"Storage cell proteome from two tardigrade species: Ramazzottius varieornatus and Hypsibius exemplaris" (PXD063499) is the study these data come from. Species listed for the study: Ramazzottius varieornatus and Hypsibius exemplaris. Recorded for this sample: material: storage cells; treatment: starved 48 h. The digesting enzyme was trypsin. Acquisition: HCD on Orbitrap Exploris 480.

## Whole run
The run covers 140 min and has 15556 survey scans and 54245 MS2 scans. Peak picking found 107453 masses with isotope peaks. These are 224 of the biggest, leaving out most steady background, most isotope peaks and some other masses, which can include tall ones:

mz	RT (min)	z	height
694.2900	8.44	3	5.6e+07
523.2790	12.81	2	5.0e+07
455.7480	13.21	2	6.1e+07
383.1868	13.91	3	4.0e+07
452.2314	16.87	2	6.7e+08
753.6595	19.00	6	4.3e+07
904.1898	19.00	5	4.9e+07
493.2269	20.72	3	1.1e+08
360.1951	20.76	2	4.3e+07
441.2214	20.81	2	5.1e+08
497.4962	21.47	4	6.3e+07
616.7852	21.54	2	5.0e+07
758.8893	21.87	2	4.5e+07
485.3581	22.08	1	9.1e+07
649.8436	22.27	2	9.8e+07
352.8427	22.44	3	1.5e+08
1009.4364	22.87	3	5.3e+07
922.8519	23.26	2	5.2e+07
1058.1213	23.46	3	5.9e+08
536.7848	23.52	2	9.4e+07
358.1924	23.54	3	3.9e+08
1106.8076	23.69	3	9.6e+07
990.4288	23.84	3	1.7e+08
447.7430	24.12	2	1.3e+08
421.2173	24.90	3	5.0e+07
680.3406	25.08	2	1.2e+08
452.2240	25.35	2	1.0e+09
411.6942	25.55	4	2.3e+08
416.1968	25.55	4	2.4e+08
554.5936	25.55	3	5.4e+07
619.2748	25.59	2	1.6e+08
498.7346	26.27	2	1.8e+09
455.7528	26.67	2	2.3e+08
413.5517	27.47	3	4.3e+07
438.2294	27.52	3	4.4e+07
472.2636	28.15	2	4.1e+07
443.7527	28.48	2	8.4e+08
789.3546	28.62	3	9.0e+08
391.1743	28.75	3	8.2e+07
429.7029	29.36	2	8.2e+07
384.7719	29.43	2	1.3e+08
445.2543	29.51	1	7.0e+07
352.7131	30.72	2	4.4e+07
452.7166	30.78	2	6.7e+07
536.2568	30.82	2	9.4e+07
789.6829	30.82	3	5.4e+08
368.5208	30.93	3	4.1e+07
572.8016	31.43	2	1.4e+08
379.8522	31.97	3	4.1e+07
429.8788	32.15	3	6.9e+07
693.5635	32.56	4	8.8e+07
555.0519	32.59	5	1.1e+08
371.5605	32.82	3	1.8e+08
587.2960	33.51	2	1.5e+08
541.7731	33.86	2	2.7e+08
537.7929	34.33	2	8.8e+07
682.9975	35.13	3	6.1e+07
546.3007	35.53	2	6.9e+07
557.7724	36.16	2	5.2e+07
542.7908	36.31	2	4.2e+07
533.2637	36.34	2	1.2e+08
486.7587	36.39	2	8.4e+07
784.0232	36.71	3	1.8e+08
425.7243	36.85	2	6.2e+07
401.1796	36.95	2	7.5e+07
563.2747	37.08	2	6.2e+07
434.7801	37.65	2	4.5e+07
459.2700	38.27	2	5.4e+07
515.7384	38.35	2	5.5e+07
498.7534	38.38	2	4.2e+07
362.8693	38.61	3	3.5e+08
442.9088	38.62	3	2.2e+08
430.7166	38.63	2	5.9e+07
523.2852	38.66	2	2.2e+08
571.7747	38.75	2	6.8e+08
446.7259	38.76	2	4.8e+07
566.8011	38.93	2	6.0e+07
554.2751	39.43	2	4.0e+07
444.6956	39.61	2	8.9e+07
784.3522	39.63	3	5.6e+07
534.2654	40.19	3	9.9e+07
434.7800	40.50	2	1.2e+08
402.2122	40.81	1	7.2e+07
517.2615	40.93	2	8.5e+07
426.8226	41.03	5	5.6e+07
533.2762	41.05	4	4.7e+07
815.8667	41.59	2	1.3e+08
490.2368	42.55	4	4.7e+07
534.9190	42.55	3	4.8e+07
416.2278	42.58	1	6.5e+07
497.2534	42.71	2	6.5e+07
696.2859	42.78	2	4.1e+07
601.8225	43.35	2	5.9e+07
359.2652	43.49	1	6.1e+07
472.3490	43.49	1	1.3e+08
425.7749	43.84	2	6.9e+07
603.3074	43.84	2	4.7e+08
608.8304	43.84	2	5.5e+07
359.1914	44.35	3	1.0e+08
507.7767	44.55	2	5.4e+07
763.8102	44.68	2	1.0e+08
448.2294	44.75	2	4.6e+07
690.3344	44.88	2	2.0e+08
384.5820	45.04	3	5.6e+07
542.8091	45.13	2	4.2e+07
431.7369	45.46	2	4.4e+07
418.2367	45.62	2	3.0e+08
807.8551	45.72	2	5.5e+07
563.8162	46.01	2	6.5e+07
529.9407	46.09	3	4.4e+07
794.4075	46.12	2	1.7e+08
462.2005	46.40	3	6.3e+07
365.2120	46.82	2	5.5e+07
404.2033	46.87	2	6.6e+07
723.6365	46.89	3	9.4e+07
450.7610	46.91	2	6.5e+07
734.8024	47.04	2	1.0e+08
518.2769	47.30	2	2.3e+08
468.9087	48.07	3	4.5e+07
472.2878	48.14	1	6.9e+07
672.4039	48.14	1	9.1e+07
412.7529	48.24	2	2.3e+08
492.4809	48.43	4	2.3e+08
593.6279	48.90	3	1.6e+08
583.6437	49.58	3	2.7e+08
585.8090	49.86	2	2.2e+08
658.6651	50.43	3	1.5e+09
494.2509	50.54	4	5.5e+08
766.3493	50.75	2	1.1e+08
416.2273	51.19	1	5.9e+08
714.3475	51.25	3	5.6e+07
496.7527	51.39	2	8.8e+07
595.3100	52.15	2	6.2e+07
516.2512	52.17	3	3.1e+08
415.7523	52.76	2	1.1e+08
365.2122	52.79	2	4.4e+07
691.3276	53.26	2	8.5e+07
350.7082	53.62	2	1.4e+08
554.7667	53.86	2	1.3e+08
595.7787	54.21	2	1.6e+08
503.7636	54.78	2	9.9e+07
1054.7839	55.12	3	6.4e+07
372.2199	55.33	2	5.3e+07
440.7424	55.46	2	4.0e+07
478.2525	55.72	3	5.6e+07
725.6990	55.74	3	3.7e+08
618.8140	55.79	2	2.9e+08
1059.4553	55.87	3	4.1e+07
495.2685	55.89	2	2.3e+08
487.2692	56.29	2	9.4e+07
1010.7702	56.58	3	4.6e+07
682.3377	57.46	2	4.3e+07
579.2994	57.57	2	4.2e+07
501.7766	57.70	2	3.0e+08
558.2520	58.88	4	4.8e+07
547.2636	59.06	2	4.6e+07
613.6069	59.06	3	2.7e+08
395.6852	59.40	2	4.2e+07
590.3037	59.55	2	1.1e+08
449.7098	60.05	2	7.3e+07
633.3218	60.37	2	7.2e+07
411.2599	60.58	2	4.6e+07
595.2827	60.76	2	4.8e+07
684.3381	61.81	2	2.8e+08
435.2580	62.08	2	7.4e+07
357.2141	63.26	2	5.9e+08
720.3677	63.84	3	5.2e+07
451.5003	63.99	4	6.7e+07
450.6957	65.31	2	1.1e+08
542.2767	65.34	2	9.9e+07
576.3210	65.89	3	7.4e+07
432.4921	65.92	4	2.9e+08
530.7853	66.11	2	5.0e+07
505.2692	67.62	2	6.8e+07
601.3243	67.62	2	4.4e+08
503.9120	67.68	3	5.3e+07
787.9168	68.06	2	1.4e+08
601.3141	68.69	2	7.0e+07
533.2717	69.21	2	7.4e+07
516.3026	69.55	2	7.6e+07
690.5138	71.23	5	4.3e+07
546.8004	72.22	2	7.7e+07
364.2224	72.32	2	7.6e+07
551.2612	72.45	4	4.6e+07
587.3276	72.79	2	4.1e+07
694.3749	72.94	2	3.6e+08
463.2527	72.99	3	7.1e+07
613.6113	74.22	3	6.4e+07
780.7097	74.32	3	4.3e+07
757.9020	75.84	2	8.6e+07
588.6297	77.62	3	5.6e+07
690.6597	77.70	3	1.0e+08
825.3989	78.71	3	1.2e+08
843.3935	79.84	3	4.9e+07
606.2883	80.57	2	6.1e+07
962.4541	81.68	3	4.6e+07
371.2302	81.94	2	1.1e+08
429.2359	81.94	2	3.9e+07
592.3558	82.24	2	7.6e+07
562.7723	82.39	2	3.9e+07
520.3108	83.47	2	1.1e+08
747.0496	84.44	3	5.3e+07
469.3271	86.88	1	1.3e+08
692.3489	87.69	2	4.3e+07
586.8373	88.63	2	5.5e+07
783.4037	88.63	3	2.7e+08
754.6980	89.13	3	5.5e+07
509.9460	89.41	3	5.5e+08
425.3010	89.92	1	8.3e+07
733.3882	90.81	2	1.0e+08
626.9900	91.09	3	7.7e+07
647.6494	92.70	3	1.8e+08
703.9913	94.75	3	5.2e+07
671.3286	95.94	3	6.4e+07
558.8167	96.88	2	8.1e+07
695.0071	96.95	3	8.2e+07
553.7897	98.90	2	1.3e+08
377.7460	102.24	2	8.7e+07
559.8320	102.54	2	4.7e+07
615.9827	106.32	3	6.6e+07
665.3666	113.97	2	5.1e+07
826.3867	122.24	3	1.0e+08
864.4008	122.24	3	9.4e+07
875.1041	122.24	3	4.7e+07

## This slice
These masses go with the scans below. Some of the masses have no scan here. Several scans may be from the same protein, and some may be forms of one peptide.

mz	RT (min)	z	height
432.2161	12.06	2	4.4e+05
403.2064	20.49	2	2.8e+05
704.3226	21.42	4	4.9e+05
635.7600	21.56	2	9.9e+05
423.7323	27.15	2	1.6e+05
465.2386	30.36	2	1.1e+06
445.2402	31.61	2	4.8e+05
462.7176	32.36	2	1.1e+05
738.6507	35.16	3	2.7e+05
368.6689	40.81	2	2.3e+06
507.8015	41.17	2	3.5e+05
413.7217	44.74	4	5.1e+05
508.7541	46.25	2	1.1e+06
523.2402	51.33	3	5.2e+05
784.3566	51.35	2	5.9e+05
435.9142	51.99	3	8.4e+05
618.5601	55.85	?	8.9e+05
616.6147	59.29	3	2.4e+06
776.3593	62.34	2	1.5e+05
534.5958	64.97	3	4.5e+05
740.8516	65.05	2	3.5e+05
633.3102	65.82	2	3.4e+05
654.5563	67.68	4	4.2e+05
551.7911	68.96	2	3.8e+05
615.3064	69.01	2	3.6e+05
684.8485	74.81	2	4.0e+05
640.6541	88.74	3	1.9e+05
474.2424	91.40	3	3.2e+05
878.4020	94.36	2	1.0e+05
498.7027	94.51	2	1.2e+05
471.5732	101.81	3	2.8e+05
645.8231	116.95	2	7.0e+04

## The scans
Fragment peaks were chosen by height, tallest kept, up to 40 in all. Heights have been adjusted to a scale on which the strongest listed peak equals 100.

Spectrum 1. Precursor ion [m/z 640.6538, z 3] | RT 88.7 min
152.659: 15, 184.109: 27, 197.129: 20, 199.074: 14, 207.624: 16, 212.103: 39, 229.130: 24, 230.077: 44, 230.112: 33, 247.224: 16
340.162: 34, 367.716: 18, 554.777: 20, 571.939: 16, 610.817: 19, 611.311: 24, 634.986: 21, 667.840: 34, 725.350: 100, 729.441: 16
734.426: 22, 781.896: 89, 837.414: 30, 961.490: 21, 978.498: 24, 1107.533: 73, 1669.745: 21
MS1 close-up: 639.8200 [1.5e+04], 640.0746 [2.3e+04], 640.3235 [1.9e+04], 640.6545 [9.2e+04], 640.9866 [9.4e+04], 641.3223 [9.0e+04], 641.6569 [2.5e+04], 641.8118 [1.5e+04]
Annotation:
- y4-NH3^2, 207.624
- b3-H2O, 212.103
- internal DN, 230.077
- b3, 230.112
- b4-H2O, 340.162
- y6^2, 367.716
- y10^2, 610.817
- prec-NH3^3, 634.986
- y11^2, 667.840
- y12^2, 725.350
- y6, 734.426
- y13^2, 781.896
- y14-NH3^2, 837.414
- y8-NH3, 961.490
- y8, 978.498
- y9, 1107.533
Matches:
* AGTQIDNIEEDFRNGLK, probability 0.99
Protein: Alpha-actinin, sarcomeric (RvY_08619, A0A1D1VC29)

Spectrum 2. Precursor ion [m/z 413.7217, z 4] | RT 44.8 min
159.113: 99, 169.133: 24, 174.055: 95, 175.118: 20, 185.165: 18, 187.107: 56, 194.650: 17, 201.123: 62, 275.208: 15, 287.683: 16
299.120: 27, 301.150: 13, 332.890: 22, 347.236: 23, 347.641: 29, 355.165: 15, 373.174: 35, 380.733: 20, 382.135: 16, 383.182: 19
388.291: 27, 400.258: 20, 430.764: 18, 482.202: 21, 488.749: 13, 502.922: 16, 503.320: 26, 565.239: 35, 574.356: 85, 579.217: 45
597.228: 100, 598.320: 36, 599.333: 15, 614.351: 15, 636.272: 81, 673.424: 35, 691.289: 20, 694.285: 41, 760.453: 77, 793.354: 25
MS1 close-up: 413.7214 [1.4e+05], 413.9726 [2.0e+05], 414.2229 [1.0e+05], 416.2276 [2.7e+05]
Annotation:
- internal VS-CO, 159.113
- internal VS, 187.107
- y3^2, 194.650
- y2, 275.208
- y5^2, 287.683
- b5^2, 299.120
- b6^2, 347.641
- internal SVAD, 373.174
- y7^2, 380.733
- internal HED, 382.135
- y3, 388.291
- b4, 482.202
- y4, 503.320
- y5, 574.356
- b5-H2O, 579.217
- b5, 597.228
- y6, 673.424
- b6, 694.285
- y7, 760.453
- b7, 793.354
Matches:
* SQHEDPVVSVADLKK, probability 0.99
Protein: HSP70-5 (RvY_17642-1, A0A1D1W3L0)

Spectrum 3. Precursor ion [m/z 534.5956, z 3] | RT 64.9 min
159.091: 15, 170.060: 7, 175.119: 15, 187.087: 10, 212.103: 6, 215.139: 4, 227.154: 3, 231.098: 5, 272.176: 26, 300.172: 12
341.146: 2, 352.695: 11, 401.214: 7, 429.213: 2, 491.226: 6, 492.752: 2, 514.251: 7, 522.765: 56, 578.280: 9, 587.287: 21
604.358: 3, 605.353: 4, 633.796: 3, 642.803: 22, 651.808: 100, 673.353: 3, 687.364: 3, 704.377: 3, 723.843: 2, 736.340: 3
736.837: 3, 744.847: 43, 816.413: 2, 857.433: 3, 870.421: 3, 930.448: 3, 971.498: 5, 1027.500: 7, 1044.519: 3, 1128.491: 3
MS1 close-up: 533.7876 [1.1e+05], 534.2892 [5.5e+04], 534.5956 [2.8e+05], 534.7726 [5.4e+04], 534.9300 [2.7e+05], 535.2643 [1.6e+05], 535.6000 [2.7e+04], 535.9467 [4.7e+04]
Annotation:
- immonium W, 159.091
- y1, 175.119
- internal PN, 212.103
- a2, 272.176
- b2, 300.172
- internal EPN, 341.146
- y5^2, 352.695
- y3, 401.214
- b3, 429.213
- y8-NH3^2, 514.251
- y8^2, 522.765
- y9-H2O^2, 578.280
- y9^2, 587.287
- y10-H2O^2, 642.803
- y10^2, 651.808
- y5-NH3, 687.364
- y5, 704.377
- y11-NH3^2, 736.340
- y11-NH3^2 iso1, 736.837
- y11^2, 744.847
- y7-NH3, 930.448
- y8-NH3, 1027.500
- y8, 1044.519
Matches:
* LWEEPNEFRPER, probability 0.99
Protein: Cytochrome P450 (RvY_15827-1, A0A1D1VXR2)

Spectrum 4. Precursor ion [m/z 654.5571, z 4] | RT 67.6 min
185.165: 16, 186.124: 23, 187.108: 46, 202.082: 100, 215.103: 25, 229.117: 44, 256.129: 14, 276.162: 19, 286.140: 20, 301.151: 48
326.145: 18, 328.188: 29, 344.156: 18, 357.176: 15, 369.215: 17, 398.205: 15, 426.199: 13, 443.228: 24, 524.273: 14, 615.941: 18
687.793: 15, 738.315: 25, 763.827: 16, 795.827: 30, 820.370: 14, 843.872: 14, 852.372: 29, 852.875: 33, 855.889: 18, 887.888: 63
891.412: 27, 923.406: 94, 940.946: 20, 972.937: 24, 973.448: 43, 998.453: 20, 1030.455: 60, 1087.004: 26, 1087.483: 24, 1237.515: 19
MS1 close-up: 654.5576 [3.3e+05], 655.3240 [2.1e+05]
Annotation:
- internal DV-CO, 187.108
- internal SN, 202.082
- internal DV, 215.103
- internal ID, 229.117
- internal DVA, 286.140
- internal SNV, 301.151
- b4-H2O, 326.145
- internal VID, 328.188
- b4, 344.156
- internal DVAA, 357.176
- b5-NH3, 426.199
- b5, 443.228
- y4, 524.273
- y16^3, 615.941
- y11^2, 687.793
- y12^2, 738.315
- y13-CH4SO^2, 763.827
- y13^2, 795.827
- y14-CH4SO^2, 820.370
- y14^2, 852.372
- y14^2 iso1, 852.875
- y15-CH4SO^2, 855.889
- y15^2, 887.888
- y16-CH4SO^2, 891.412
- y16^2, 923.406
- y17-CH4SO^2, 940.946
- y17^2, 972.937
- b19-NH3^2, 973.448
- y18-CH4SO^2, 998.453
- y18^2, 1030.455
- y19^2, 1087.004
- y10, 1237.515
Matches:
* AASNVIDVAALDTHGM[+15.9949]ENHEFTEK, probability 0.99
Protein: Ragulator complex protein LAMTOR1 (RvY_09712, A0A1D1VAD0)

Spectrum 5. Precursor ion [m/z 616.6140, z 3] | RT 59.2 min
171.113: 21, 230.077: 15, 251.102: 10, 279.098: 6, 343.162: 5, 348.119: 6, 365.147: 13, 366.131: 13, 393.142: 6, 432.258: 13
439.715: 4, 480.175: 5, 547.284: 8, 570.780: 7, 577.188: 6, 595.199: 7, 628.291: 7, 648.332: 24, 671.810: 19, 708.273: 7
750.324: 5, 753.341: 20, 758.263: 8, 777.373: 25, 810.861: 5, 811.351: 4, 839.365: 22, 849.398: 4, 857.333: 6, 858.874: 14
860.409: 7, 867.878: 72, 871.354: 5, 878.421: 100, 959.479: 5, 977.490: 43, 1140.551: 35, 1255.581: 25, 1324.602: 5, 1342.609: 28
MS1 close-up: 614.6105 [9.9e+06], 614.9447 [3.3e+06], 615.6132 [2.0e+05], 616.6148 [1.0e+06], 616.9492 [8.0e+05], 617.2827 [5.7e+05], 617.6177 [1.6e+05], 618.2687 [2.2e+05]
Annotation:
- b2, 171.113
- internal GGD, 230.077
- internal YS, 251.102
- internal DY, 279.098
- b4, 343.162
- internal DYS-H2O, 348.119
- internal DYS, 366.131
- internal GGDY, 393.142
- y3, 432.258
- y7^2, 439.715
- y4, 547.284
- y9^2, 570.780
- y10^2, 628.291
- y5, 648.332
- y11^2, 671.810
- y12^2, 753.341
- y6, 777.373
- y13^2, 810.861
- y14^2, 839.365
- y15-H2O^2, 858.874
- y7-H2O, 860.409
- y15^2, 867.878
- b8, 871.354
- y7, 878.421
- y8-H2O, 959.479
- y8, 977.490
- y9, 1140.551
- y10, 1255.581
- y11-H2O, 1324.602
- y11, 1342.609
Matches:
* IGGDYSDYVTETDREK, probability 0.99
Protein: HSP70-5 (RvY_17642-1, A0A1D1W3L0)

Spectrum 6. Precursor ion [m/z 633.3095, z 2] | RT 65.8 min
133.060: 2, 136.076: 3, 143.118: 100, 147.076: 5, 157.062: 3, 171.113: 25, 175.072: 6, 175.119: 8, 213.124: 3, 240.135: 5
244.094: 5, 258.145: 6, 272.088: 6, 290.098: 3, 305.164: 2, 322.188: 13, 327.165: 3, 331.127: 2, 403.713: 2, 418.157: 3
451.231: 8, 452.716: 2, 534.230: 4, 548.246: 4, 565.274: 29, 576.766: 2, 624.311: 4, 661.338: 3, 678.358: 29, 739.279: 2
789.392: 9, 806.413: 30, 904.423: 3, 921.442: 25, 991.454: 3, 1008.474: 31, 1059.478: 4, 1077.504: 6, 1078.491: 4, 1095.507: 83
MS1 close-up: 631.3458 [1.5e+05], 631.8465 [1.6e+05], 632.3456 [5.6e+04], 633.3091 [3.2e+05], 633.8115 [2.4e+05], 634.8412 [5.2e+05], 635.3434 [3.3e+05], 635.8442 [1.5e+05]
Annotation:
- a2, 143.118
- internal SS-CO, 147.076
- internal SS-H2O, 157.062
- b2, 171.113
- internal SS, 175.072
- y1, 175.119
- b3-H2O, 240.135
- internal DQ, 244.094
- b3, 258.145
- internal SSD-H2O, 272.088
- internal SSD, 290.098
- y2-NH3, 305.164
- y2, 322.188
- b4-H2O, 327.165
- internal SDQ, 331.127
- y6^2, 403.713
- internal SSDQ, 418.157
- y3, 451.231
- y7-NH3^2, 452.716
- y4, 565.274
- y5, 678.358
- y6-NH3, 789.392
- y6, 806.413
- y7-NH3, 904.423
- y7, 921.442
- y8-NH3, 991.454
- y8, 1008.474
- y9-H2O, 1077.504
- y9, 1095.507
Matches:
* GISSDQLNEFR, probability 0.99
Protein: Alpha-actinin, sarcomeric (RvY_08619, A0A1D1VC29)

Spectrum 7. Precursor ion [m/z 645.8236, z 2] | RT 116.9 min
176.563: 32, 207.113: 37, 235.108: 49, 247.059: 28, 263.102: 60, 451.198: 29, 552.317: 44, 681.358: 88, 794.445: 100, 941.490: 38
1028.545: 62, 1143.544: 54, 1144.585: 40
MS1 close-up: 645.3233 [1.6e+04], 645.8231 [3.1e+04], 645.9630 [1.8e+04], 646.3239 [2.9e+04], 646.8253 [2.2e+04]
Annotation:
- a2, 235.108
- b2, 263.102
- y4, 552.317
- y5, 681.358
- y6, 794.445
- y8, 1028.545
Matches:
* FDSFLEYLTR, probability 0.90
Protein: Alpha-actinin, sarcomeric (RvY_08619, A0A1D1VC29)

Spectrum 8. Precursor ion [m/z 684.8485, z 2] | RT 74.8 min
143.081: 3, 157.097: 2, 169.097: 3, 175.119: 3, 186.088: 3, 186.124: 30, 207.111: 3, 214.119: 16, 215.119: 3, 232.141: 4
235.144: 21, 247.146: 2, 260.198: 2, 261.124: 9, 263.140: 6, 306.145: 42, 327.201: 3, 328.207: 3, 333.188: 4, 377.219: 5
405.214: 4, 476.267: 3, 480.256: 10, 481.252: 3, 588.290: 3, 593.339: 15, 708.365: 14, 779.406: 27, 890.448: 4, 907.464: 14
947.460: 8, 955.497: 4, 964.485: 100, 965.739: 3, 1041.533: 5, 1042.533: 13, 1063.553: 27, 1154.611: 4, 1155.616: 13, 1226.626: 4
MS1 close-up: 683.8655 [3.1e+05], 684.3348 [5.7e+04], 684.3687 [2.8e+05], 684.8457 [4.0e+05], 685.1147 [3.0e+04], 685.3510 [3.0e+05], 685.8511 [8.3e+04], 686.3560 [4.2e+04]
Annotation:
- b2, 143.081
- internal VG, 157.097
- y1, 175.119
- internal GQ, 186.088
- y2, 232.141
- internal YV-CO, 235.144
- internal YV, 263.140
- b3, 306.145
- y3, 333.188
- a4, 377.219
- b4, 405.214
- y4, 480.256
- y5, 593.339
- y6, 708.365
- y7, 779.406
- y8, 907.464
- y9-NH3, 947.460
- y9, 964.485
- y10, 1063.553
- y11, 1226.626
Matches:
* AAYVGQADIFTGR, probability 0.99
Protein: Cytochrome P450 (RvY_15827-1, A0A1D1VXR2)

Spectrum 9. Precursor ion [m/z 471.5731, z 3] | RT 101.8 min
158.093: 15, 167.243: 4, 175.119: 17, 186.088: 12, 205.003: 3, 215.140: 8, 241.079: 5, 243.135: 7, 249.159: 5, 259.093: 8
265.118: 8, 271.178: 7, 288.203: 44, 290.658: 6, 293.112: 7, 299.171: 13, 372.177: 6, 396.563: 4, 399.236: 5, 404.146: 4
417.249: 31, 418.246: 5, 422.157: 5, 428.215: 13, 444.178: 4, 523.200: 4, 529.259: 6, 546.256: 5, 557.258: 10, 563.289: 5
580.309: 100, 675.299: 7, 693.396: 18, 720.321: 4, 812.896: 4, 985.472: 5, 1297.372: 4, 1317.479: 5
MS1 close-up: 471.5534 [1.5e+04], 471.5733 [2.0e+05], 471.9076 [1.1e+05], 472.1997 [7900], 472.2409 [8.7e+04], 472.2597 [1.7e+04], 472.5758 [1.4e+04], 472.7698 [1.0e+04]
Annotation:
- a2, 158.093
- y1, 175.119
- b2, 186.088
- internal LE-CO, 215.140
- internal LE, 243.135
- internal EE, 259.093
- internal EY-CO, 265.118
- a3, 271.178
- y2, 288.203
- y4^2, 290.658
- internal EY, 293.112
- b3, 299.171
- internal LEE, 372.177
- y3-H2O, 399.236
- internal EEY-H2O, 404.146
- y3, 417.249
- internal EEY, 422.157
- b4, 428.215
- a5, 529.259
- b5, 557.258
- y4-NH3, 563.289
- y4, 580.309
- y5, 693.396
- b6, 720.321
Matches:
* NALEEYIYEIR, probability 0.99
Protein: HSP70-5 (RvY_17642-1, A0A1D1W3L0)

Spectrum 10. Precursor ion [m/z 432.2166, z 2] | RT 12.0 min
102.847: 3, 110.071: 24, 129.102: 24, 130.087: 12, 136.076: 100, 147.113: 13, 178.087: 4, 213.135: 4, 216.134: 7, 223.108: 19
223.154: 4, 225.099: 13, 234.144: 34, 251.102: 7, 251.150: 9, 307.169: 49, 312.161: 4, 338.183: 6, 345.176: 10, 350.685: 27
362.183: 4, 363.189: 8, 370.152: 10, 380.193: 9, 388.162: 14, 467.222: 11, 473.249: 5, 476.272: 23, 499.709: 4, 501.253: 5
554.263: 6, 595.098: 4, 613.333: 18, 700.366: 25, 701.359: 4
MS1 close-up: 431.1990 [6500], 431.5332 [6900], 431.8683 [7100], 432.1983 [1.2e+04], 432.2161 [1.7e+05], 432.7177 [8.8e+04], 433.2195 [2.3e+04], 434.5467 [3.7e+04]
Annotation:
- immonium H, 110.071
- y1-H2O, 129.102
- y1-NH3, 130.087
- immonium Y, 136.076
- y1, 147.113
- y2-H2O, 216.134
- a2, 223.108
- internal HL-CO, 223.154
- internal SH, 225.099
- y2, 234.144
- b2, 251.102
- internal HL, 251.150
- y5^2, 307.169
- internal SHL, 338.183
- y3-H2O, 345.176
- y6^2, 350.685
- internal HLE-H2O, 362.183
- y3, 363.189
- b3-H2O, 370.152
- internal HLE, 380.193
- b3, 388.162
- internal SHLE, 467.222
- a4, 473.249
- y4, 476.272
- b4, 501.253
- y5, 613.333
- y6, 700.366
Matches:
* YSHLESK, probability 0.99
Protein: HSP70-5 (RvY_17642-1, A0A1D1W3L0)

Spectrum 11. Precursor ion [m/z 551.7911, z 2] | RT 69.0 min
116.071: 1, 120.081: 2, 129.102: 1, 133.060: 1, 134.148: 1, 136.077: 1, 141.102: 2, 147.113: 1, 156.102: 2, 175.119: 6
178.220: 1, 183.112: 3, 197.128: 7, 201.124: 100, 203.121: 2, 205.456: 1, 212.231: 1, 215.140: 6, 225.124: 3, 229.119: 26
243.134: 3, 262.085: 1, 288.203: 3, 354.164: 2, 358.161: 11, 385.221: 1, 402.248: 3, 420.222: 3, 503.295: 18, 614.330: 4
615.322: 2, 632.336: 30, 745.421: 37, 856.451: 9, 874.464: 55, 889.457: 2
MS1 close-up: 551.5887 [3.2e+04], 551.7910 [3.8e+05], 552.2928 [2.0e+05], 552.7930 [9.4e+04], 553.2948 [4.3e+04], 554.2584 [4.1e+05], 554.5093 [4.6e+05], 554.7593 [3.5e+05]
Annotation:
- y1, 175.119
- a2, 201.124
- internal IE-CO, 215.140
- internal IE-H2O, 225.124
- b2, 229.119
- internal IE, 243.134
- y2, 288.203
- b3, 358.161
- y3-NH3, 385.221
- y3, 402.248
- y4, 503.295
- y5-H2O, 614.330
- y5, 632.336
- y6, 745.421
- y7-H2O, 856.451
- y7, 874.464
Matches:
* DIELETNIR, probability 0.99
Protein: Cytochrome P450 (RvY_15827-1, A0A1D1VXR2)

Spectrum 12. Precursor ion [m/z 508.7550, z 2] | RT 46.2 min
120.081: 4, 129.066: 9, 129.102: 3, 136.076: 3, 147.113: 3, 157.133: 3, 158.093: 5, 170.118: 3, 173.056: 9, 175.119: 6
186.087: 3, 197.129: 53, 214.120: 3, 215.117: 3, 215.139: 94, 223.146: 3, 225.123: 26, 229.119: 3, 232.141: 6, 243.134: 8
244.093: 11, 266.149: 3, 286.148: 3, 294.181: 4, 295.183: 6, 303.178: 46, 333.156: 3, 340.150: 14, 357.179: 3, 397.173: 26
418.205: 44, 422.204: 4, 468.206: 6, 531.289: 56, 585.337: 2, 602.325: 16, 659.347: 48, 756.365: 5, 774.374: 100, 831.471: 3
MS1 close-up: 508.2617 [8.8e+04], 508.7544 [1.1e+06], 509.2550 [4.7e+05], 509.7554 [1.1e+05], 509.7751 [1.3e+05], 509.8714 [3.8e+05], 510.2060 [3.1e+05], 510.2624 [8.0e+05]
Annotation:
- internal GA, 129.066
- y1-NH3, 158.093
- internal DG, 173.056
- y1, 175.119
- a2, 215.139
- b2-H2O, 225.123
- internal ID, 229.119
- y2, 232.141
- b2, 243.134
- internal DGA, 244.093
- y5^2, 266.149
- y3-NH3, 286.148
- y3, 303.178
- b3-H2O, 340.150
- internal IDGA, 357.179
- b4-H2O, 397.173
- y4, 418.205
- b5-H2O, 468.206
- y5, 531.289
- y6, 602.325
- y7, 659.347
- y8-H2O, 756.365
- y8, 774.374
Matches:
* EIDGALDAGR, probability 0.99
Protein: Cytochrome P450 (RvY_15827-1, A0A1D1VXR2)

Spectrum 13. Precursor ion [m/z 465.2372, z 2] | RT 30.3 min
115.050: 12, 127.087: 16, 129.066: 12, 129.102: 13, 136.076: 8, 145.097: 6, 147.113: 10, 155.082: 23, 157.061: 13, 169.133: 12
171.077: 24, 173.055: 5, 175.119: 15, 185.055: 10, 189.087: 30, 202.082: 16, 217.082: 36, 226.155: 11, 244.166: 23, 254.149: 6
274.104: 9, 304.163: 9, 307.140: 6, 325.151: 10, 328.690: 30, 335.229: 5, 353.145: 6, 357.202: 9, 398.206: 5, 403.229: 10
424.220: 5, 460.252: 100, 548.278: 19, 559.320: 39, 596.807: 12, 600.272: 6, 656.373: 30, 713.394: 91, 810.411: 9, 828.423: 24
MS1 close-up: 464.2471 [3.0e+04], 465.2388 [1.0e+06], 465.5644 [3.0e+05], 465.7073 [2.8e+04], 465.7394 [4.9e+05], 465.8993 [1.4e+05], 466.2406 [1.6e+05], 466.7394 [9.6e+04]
Annotation:
- internal GP-CO, 127.087
- internal GP, 155.082
- internal DG, 173.055
- y1, 175.119
- a2, 189.087
- b2, 217.082
- internal GPV, 254.149
- b3, 274.104
- y2, 304.163
- y6^2, 328.690
- b4-H2O, 353.145
- y7^2, 357.202
- y3, 403.229
- y4, 460.252
- y5, 559.320
- y6, 656.373
- y7, 713.394
- y8-H2O, 810.411
- y8, 828.423
Matches:
* TDGPVGVER, probability 0.99
Protein: HSP70-5 (RvY_17642-1, A0A1D1W3L0)

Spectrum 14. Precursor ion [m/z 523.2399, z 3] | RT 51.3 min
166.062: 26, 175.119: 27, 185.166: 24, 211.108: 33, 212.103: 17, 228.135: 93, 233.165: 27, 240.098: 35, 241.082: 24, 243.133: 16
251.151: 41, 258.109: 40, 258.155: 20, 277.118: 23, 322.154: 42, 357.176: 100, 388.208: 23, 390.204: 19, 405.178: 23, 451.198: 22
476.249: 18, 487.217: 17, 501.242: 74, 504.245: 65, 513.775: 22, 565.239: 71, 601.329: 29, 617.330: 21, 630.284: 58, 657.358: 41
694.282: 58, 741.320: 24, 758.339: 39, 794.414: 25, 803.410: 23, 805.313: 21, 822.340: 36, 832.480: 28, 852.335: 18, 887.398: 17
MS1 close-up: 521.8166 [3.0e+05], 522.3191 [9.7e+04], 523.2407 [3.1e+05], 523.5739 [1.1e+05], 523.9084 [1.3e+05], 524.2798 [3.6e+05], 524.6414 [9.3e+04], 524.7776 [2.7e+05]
Annotation:
- y1, 175.119
- b2-NH3, 211.108
- b2, 228.135
- internal QE-H2O, 240.098
- internal IE, 243.133
- internal QE, 258.109
- y2-CH4SO, 258.155
- internal EF, 277.118
- y2, 322.154
- b3, 357.176
- internal EFI, 390.204
- internal QEF, 405.178
- y3, 451.198
- a4, 476.249
- b4-NH3, 487.217
- y4-CH4SO, 501.242
- b4, 504.245
- y4, 565.239
- b5, 617.330
- y5-CH4SO, 630.284
- y5, 694.282
- y6-CH4SO, 758.339
- y6-NH3, 805.313
- y6, 822.340
Matches:
* VQEFIEQENEM[+15.9949]R, probability 0.99
Protein: HSP70-5 (RvY_17642-1, A0A1D1W3L0)

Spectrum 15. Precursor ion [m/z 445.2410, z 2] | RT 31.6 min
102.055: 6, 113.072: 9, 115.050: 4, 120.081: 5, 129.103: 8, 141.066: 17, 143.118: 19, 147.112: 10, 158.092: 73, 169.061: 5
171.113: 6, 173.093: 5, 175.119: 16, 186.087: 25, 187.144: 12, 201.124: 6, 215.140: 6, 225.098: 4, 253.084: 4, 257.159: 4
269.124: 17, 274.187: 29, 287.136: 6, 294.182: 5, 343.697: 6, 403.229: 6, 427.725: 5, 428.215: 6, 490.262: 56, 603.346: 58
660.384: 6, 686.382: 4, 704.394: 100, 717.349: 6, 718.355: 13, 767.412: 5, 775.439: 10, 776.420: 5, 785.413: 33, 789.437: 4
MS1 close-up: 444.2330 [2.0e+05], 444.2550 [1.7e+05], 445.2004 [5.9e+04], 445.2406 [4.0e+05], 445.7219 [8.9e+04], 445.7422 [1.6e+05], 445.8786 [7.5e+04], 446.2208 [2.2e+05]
Annotation:
- immonium E, 102.055
- a2, 158.092
- b2-NH3, 169.061
- internal AT, 173.093
- y1, 175.119
- b2, 186.087
- internal TL-CO, 187.144
- internal LS, 201.124
- internal TL, 215.140
- y2-NH3, 257.159
- b3-H2O, 269.124
- y2, 274.187
- b3, 287.136
- y6-H2O^2, 343.697
- y3, 403.229
- y4, 490.262
- y5, 603.346
- y6-H2O, 686.382
- y6, 704.394
Matches:
* NATLSEVR, probability 0.99
Protein: Alpha-actinin, sarcomeric (RvY_08619, A0A1D1VC29)

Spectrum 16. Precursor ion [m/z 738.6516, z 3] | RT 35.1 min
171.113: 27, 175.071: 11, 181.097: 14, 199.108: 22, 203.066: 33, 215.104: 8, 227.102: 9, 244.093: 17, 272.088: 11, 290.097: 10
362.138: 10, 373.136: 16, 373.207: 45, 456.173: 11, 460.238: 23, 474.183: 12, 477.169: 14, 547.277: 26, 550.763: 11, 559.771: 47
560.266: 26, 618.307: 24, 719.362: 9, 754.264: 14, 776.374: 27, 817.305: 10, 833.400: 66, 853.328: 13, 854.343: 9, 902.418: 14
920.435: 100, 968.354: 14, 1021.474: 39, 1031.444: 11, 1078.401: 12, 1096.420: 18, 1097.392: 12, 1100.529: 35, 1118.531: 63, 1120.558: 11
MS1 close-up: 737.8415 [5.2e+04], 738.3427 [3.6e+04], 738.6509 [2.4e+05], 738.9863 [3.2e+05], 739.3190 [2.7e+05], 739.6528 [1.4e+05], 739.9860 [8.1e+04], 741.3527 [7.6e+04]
Annotation:
- internal PT-CO, 171.113
- a2, 175.071
- internal PT-H2O, 181.097
- internal PT, 199.108
- b2, 203.066
- internal DV, 215.104
- internal PE, 227.102
- internal DQ, 244.093
- b3-H2O, 272.088
- b3, 290.097
- internal M[+15.9949]DV, 362.138
- b4-H2O, 373.136
- y3, 373.207
- y4, 460.238
- b5-H2O, 474.183
- y5, 547.277
- y12-H2O^2, 550.763
- y12^2, 559.771
- y6, 618.307
- y7, 719.362
- b7, 754.264
- y8, 776.374
- y9, 833.400
- b8, 853.328
- y10-H2O, 902.418
- y10, 920.435
- b9, 968.354
- y11, 1021.474
- b10-H2O, 1078.401
- b10, 1096.420
- y12-H2O, 1100.529
- y12, 1118.531
Matches:
* SDSTTM[+15.9949]DVDQPTSGGTASSPEK, probability 0.99
Protein: HSP70-5 (RvY_17642-1, A0A1D1W3L0)

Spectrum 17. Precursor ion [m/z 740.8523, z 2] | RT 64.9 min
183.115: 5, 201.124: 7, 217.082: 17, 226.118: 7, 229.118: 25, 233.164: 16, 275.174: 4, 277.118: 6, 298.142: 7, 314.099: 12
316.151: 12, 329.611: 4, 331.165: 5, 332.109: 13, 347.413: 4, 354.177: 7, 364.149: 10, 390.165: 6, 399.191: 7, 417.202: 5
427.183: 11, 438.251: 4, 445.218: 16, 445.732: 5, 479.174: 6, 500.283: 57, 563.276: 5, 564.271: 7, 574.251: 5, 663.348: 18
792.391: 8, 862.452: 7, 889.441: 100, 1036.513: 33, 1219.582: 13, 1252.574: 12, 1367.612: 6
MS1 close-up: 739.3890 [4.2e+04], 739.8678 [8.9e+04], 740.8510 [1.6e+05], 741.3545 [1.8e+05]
Annotation:
- a2, 201.124
- internal SE, 217.082
- internal PQ, 226.118
- b2, 229.118
- y2, 275.174
- internal EF, 277.118
- b3-H2O, 298.142
- internal DSE-H2O, 314.099
- b3, 316.151
- internal DSE, 332.109
- internal PQQ, 354.177
- internal SEF, 364.149
- internal PEY, 390.165
- b4-H2O, 427.183
- y4, 500.283
- b5-H2O, 574.251
- y5, 663.348
- y6, 792.391
- y7, 889.441
- y8, 1036.513
- y10, 1252.574
- y11, 1367.612
Matches:
* IDSEFPEYPQQK, probability 0.99
Protein: HSP70-5 (RvY_17642-1, A0A1D1W3L0)

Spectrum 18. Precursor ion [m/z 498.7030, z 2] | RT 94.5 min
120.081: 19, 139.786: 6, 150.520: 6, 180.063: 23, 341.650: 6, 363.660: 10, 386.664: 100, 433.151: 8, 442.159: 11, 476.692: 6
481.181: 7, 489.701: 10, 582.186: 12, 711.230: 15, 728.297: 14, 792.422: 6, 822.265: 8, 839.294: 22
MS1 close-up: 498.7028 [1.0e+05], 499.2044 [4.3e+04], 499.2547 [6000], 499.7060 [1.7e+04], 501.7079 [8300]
Annotation: none
Matches: no confident match

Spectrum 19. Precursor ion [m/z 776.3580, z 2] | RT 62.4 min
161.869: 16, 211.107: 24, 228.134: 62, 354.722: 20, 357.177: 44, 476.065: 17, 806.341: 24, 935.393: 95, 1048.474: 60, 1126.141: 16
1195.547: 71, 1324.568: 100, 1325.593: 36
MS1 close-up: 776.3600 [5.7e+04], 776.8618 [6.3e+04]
Compared with scan 14, this peptide measures about 16.00 Da lighter. Recurring here: scan 14's b2 and b3. Moved by the same mass: that scan's y6 to 806.341.
Annotation:
- b2-NH3, 211.107
- b2, 228.134
- b3, 357.177
- y6, 806.341
- y7, 935.393
- y8, 1048.474
- y9, 1195.547
- y10, 1324.568
Matches:
* VQEFIEQENEMR, probability 0.90
Protein: HSP70-5 (RvY_17642-1, A0A1D1W3L0)

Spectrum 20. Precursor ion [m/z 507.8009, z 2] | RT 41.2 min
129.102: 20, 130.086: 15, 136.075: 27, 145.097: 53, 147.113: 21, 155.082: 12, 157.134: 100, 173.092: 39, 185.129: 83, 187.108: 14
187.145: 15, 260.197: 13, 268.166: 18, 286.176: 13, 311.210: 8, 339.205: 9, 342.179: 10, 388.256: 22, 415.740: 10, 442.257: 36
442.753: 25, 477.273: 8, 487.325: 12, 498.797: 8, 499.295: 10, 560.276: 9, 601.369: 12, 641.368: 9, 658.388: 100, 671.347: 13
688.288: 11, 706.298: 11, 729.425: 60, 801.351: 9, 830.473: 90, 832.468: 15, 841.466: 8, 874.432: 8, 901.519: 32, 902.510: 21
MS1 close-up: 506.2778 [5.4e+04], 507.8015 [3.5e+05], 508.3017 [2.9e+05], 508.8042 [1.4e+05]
Annotation:
- y1-H2O, 129.102
- y1-NH3, 130.086
- internal AT-CO, 145.097
- y1, 147.113
- internal AT-H2O, 155.082
- a2, 157.134
- internal AT, 173.092
- b2, 185.129
- y2, 260.197
- b3-H2O, 268.166
- b3, 286.176
- b4-H2O, 339.205
- internal NVQ, 342.179
- y3, 388.256
- y8^2, 415.740
- y9-H2O^2, 442.257
- y4, 487.325
- prec-H2O^2, 498.797
- prec-H2O^2 iso1, 499.295
- y5, 601.369
- y6-NH3, 641.368
- y6, 658.388
- y7, 729.425
- y8, 830.473
- y9, 901.519
Matches:
* LATAGNVQLK, probability 0.99
Protein: Ragulator complex protein LAMTOR1 (RvY_09712, A0A1D1VAD0)

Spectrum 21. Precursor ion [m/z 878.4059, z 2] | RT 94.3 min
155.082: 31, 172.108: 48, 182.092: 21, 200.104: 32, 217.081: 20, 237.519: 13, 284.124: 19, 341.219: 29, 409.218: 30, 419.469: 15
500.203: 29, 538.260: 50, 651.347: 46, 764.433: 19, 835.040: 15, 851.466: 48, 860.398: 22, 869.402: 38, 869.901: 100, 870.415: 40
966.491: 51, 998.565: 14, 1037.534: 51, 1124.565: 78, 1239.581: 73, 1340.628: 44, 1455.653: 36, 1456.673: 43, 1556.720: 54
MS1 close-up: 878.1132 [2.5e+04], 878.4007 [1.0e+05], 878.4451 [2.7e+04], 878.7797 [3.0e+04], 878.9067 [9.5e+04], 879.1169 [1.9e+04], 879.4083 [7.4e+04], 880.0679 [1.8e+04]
Annotation:
- a2, 172.108
- b2-H2O, 182.092
- b2, 200.104
- internal TD, 217.081
- b3-NH3, 284.124
- y3, 409.218
- b5-NH3, 500.203
- y4, 538.260
- y5, 651.347
- y6, 764.433
- y7, 851.466
- prec-H2O^2, 869.402
- prec-NH3^2, 869.901
- y8, 966.491
- y9, 1037.534
- y10, 1124.565
- y11, 1239.581
- y12, 1340.628
- y13, 1455.653
- y14, 1556.720
Matches:
* QATDTDSADSLIESFR, probability 0.99
Protein: Alpha-actinin, sarcomeric (RvY_08619, A0A1D1VC29)

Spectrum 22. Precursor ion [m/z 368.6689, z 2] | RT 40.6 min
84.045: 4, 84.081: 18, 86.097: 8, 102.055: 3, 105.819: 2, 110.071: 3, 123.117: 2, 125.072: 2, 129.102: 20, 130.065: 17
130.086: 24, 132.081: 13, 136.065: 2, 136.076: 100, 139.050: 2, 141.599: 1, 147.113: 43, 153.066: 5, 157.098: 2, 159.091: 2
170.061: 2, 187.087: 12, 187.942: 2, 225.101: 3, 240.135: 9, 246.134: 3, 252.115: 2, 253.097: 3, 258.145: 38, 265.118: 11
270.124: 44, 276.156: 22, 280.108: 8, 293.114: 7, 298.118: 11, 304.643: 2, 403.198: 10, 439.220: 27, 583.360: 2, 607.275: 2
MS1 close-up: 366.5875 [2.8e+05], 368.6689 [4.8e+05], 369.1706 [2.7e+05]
Annotation: none
Matches: no confident match

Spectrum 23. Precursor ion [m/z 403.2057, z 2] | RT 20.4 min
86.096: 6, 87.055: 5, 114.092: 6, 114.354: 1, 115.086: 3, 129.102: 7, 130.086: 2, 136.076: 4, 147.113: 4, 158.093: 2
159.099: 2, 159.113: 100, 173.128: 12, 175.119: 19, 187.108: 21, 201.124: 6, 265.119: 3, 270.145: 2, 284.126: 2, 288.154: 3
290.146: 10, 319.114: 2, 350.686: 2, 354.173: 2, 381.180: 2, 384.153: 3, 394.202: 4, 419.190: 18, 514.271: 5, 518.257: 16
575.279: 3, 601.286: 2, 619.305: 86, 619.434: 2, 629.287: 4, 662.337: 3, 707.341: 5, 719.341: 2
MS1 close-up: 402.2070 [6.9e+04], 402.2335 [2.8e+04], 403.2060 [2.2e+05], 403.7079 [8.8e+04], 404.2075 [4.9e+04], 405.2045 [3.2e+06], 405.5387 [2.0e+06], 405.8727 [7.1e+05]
Annotation:
- y1-NH3, 158.093
- a2, 159.113
- internal VT-CO, 173.128
- y1, 175.119
- b2, 187.108
- internal VT, 201.124
- b3-H2O, 270.145
- b3, 288.154
- y2, 290.146
- y6-H2O^2, 350.686
- prec-H2O^2, 394.202
- y3, 419.190
- y4, 518.257
- y5, 619.305
Matches:
* SVTVEDR, probability 0.85
Protein: Cytochrome P450 (RvY_15827-1, A0A1D1VXR2)

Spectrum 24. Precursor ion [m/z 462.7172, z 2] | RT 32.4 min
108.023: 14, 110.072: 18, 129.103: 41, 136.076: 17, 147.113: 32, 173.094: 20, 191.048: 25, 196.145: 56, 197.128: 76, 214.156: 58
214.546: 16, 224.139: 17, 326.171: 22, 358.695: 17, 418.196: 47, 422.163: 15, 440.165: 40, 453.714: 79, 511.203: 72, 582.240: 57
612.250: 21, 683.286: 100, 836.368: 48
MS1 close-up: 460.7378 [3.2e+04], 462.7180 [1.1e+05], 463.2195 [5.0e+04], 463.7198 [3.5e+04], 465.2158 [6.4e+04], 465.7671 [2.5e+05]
Annotation: none
Matches: unassigned

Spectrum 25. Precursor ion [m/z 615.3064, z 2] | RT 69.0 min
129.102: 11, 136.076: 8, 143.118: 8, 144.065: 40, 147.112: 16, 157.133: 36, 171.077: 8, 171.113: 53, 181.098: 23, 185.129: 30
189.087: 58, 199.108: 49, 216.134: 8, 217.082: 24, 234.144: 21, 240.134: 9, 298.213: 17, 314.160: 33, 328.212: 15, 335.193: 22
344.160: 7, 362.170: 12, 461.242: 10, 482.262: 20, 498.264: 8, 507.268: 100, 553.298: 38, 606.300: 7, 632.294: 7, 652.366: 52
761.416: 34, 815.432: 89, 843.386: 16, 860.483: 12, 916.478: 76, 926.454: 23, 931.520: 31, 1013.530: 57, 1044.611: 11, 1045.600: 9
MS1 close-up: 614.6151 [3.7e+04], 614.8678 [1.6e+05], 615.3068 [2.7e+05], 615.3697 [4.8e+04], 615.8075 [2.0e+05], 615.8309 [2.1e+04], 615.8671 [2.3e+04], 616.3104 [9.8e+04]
Annotation:
- y1-H2O, 129.102
- immonium Y, 136.076
- internal VA-CO, 143.118
- y1, 147.112
- internal VA, 171.113
- internal TP-H2O, 181.098
- a2, 189.087
- internal TP, 199.108
- y2-H2O, 216.134
- b2, 217.082
- y2, 234.144
- y3, 335.193
- internal PTY-H2O, 344.160
- internal PTY, 362.170
- internal PTYV, 461.242
- y4, 482.262
- y9-H2O^2, 498.264
- y9^2, 507.268
- y5, 553.298
- prec-H2O^2, 606.300
- y6, 652.366
- y7, 815.432
- y8, 916.478
- y9, 1013.530
Matches:
* DTPTYVAFTSK, probability 0.99
Protein: HSP70-5 (RvY_17642-1, A0A1D1W3L0)

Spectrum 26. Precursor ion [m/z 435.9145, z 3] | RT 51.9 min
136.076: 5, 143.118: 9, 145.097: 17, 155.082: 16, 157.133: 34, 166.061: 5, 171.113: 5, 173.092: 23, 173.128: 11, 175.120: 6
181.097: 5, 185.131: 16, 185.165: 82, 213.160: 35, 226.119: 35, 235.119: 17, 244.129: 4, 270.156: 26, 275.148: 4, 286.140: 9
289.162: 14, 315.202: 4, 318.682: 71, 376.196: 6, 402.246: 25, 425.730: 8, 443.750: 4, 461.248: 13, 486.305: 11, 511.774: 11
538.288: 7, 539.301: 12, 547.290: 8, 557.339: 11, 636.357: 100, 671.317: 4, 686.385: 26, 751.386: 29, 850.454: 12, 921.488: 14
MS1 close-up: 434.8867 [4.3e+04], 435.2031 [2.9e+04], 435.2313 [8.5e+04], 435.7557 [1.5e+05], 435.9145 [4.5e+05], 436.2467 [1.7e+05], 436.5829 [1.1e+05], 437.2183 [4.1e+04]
Annotation:
- internal AV-CO, 143.118
- internal AT-CO, 145.097
- internal AT-H2O, 155.082
- internal AV, 171.113
- internal AT, 173.092
- y1, 175.120
- a2, 185.165
- b2, 213.160
- internal ATA-H2O, 226.119
- internal PH, 235.119
- internal ATA, 244.129
- y5^2, 270.156
- internal AVD, 286.140
- y3, 289.162
- y6^2, 318.682
- y7^2, 376.196
- y4, 402.246
- y8^2, 425.730
- y9^2, 461.248
- y10^2, 511.774
- y11-H2O^2, 538.288
- y5, 539.301
- y11^2, 547.290
- y6, 636.357
- y7, 751.386
- y8, 850.454
- y9, 921.488
Matches:
* VLATAVDPHLGGR, probability 0.99
Protein: HSP70-5 (RvY_17642-1, A0A1D1W3L0)

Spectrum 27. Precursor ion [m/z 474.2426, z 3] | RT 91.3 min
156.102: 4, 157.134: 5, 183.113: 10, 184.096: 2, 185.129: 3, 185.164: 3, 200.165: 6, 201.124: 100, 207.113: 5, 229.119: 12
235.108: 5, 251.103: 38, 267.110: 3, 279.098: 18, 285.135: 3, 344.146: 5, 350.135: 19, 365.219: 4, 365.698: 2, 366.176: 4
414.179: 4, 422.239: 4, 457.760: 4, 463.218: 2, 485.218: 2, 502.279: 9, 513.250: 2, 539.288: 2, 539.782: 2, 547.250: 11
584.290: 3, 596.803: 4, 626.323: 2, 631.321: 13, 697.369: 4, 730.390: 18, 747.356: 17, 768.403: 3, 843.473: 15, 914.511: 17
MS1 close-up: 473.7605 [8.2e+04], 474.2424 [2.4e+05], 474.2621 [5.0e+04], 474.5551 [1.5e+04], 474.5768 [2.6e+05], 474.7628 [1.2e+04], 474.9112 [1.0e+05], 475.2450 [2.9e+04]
Annotation:
- internal AL-CO, 157.134
- y3^2, 183.113
- internal AL, 185.129
- a2, 201.124
- internal YA-CO, 207.113
- b2, 229.119
- internal YA, 235.108
- internal DY-CO, 251.103
- internal EH, 267.110
- internal DY, 279.098
- internal HF, 285.135
- b3, 344.146
- internal DYA, 350.135
- y3, 365.219
- y6^2, 365.698
- internal VEH, 366.176
- internal EHF, 414.179
- y7^2, 422.239
- y8^2, 457.760
- internal LDYA, 463.218
- internal EHFA, 485.218
- y4, 502.279
- internal VEHF, 513.250
- y9^2, 539.288
- y10^2, 596.803
- y5, 631.321
- y6, 730.390
- y7, 843.473
- y8, 914.511
Matches:
* DLDYALVEHFAK, probability 0.99
Protein: HSP70-5 (RvY_17642-1, A0A1D1W3L0)

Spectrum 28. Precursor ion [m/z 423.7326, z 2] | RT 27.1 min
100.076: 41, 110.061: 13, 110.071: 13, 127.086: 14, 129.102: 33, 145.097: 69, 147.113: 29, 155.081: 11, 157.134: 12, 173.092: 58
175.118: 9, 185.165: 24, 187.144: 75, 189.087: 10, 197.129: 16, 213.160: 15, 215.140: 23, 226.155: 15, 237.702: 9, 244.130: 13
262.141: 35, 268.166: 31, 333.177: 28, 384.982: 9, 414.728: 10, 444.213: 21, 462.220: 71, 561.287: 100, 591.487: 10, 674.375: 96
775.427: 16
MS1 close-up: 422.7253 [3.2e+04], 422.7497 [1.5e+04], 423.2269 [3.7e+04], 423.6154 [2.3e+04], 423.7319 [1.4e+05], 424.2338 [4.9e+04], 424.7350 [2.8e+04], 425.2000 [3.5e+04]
Annotation:
- y1-H2O, 129.102
- a2, 145.097
- y1, 147.113
- b2-H2O, 155.081
- b2, 173.092
- internal LV-CO, 185.165
- internal TL-CO, 187.144
- internal TL-H2O, 197.129
- internal LV, 213.160
- internal TL, 215.140
- y2-H2O, 244.130
- y2, 262.141
- b3-H2O, 268.166
- y3, 333.177
- prec-H2O^2, 414.728
- y4-H2O, 444.213
- y4, 462.220
- y5, 561.287
- y6, 674.375
- y7, 775.427
Matches:
* ATLVEADK, probability 0.99
Protein: Alpha-actinin, sarcomeric (RvY_08619, A0A1D1VC29)

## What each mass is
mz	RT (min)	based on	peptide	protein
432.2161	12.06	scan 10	YSHLESK	HSP70-5 (A0A1D1W3L0)
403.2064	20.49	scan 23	SVTVEDR	Cytochrome P450 (A0A1D1VXR2)
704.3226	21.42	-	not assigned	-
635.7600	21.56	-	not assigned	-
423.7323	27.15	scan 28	ATLVEADK	Alpha-actinin, sarcomeric (A0A1D1VC29)
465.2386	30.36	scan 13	TDGPVGVER	HSP70-5 (A0A1D1W3L0)
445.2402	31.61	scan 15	NATLSEVR	Alpha-actinin, sarcomeric (A0A1D1VC29)
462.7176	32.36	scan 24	not assigned	-
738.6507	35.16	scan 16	SDSTTM[+15.9949]DVDQPTSGGTASSPEK	HSP70-5 (A0A1D1W3L0)
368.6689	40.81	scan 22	not assigned	-
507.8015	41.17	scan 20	LATAGNVQLK	Ragulator complex protein LAMTOR1 (A0A1D1VAD0)
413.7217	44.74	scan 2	SQHEDPVVSVADLKK	HSP70-5 (A0A1D1W3L0)
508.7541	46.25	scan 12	EIDGALDAGR	Cytochrome P450 (A0A1D1VXR2)
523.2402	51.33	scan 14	VQEFIEQENEM[+15.9949]R	HSP70-5 (A0A1D1W3L0)
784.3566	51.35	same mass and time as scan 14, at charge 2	VQEFIEQENEM[+15.9949]R	HSP70-5 (A0A1D1W3L0)
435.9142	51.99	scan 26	VLATAVDPHLGGR	HSP70-5 (A0A1D1W3L0)
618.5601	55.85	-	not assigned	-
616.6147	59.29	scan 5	IGGDYSDYVTETDREK	HSP70-5 (A0A1D1W3L0)
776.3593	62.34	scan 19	VQEFIEQENEMR	HSP70-5 (A0A1D1W3L0)
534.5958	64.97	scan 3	LWEEPNEFRPER	Cytochrome P450 (A0A1D1VXR2)
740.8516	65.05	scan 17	IDSEFPEYPQQK	HSP70-5 (A0A1D1W3L0)
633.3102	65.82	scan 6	GISSDQLNEFR	Alpha-actinin, sarcomeric (A0A1D1VC29)
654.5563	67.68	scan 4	AASNVIDVAALDTHGM[+15.9949]ENHEFTEK	Ragulator complex protein LAMTOR1 (A0A1D1VAD0)
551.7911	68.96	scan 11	DIELETNIR	Cytochrome P450 (A0A1D1VXR2)
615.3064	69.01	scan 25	DTPTYVAFTSK	HSP70-5 (A0A1D1W3L0)
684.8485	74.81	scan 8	AAYVGQADIFTGR	Cytochrome P450 (A0A1D1VXR2)
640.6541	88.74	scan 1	AGTQIDNIEEDFRNGLK	Alpha-actinin, sarcomeric (A0A1D1VC29)
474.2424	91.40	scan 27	DLDYALVEHFAK	HSP70-5 (A0A1D1W3L0)
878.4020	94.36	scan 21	QATDTDSADSLIESFR	Alpha-actinin, sarcomeric (A0A1D1VC29)
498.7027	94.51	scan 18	not assigned	-
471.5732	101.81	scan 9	NALEEYIYEIR	HSP70-5 (A0A1D1W3L0)
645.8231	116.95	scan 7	FDSFLEYLTR	Alpha-actinin, sarcomeric (A0A1D1VC29)

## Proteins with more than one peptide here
- Scans 1, 6, 7, 15, 21 and 28: 6 peptides of Alpha-actinin, sarcomeric (RvY_08619, A0A1D1VC29). These scans cover residues 94-110, 470-477, 602-609, 788-798 and 855-880 of its 935 residues.
- Scans 2, 5, 9, 10, 13, 14, 16, 17, 19, 25, 26 and 27: 11 peptides of HSP70-5 (RvY_17642-1, A0A1D1W3L0). These scans cover residues 78-88, 266-290, 566-596, 610-633, 647-657, 660-675, 751-757 and 784-798 of its 856 residues.
- Scans 3, 8, 11, 12 and 23: 5 peptides of Cytochrome P450 (RvY_15827-1, A0A1D1VXR2). These scans cover residues 84-96, 290-298, 332-348 and 406-417 of its 498 residues.
- Scans 4 and 20: 2 peptides of Ragulator complex protein LAMTOR1 (RvY_09712, A0A1D1VAD0). These scans cover residues 69-92 and 100-109 of its 200 residues.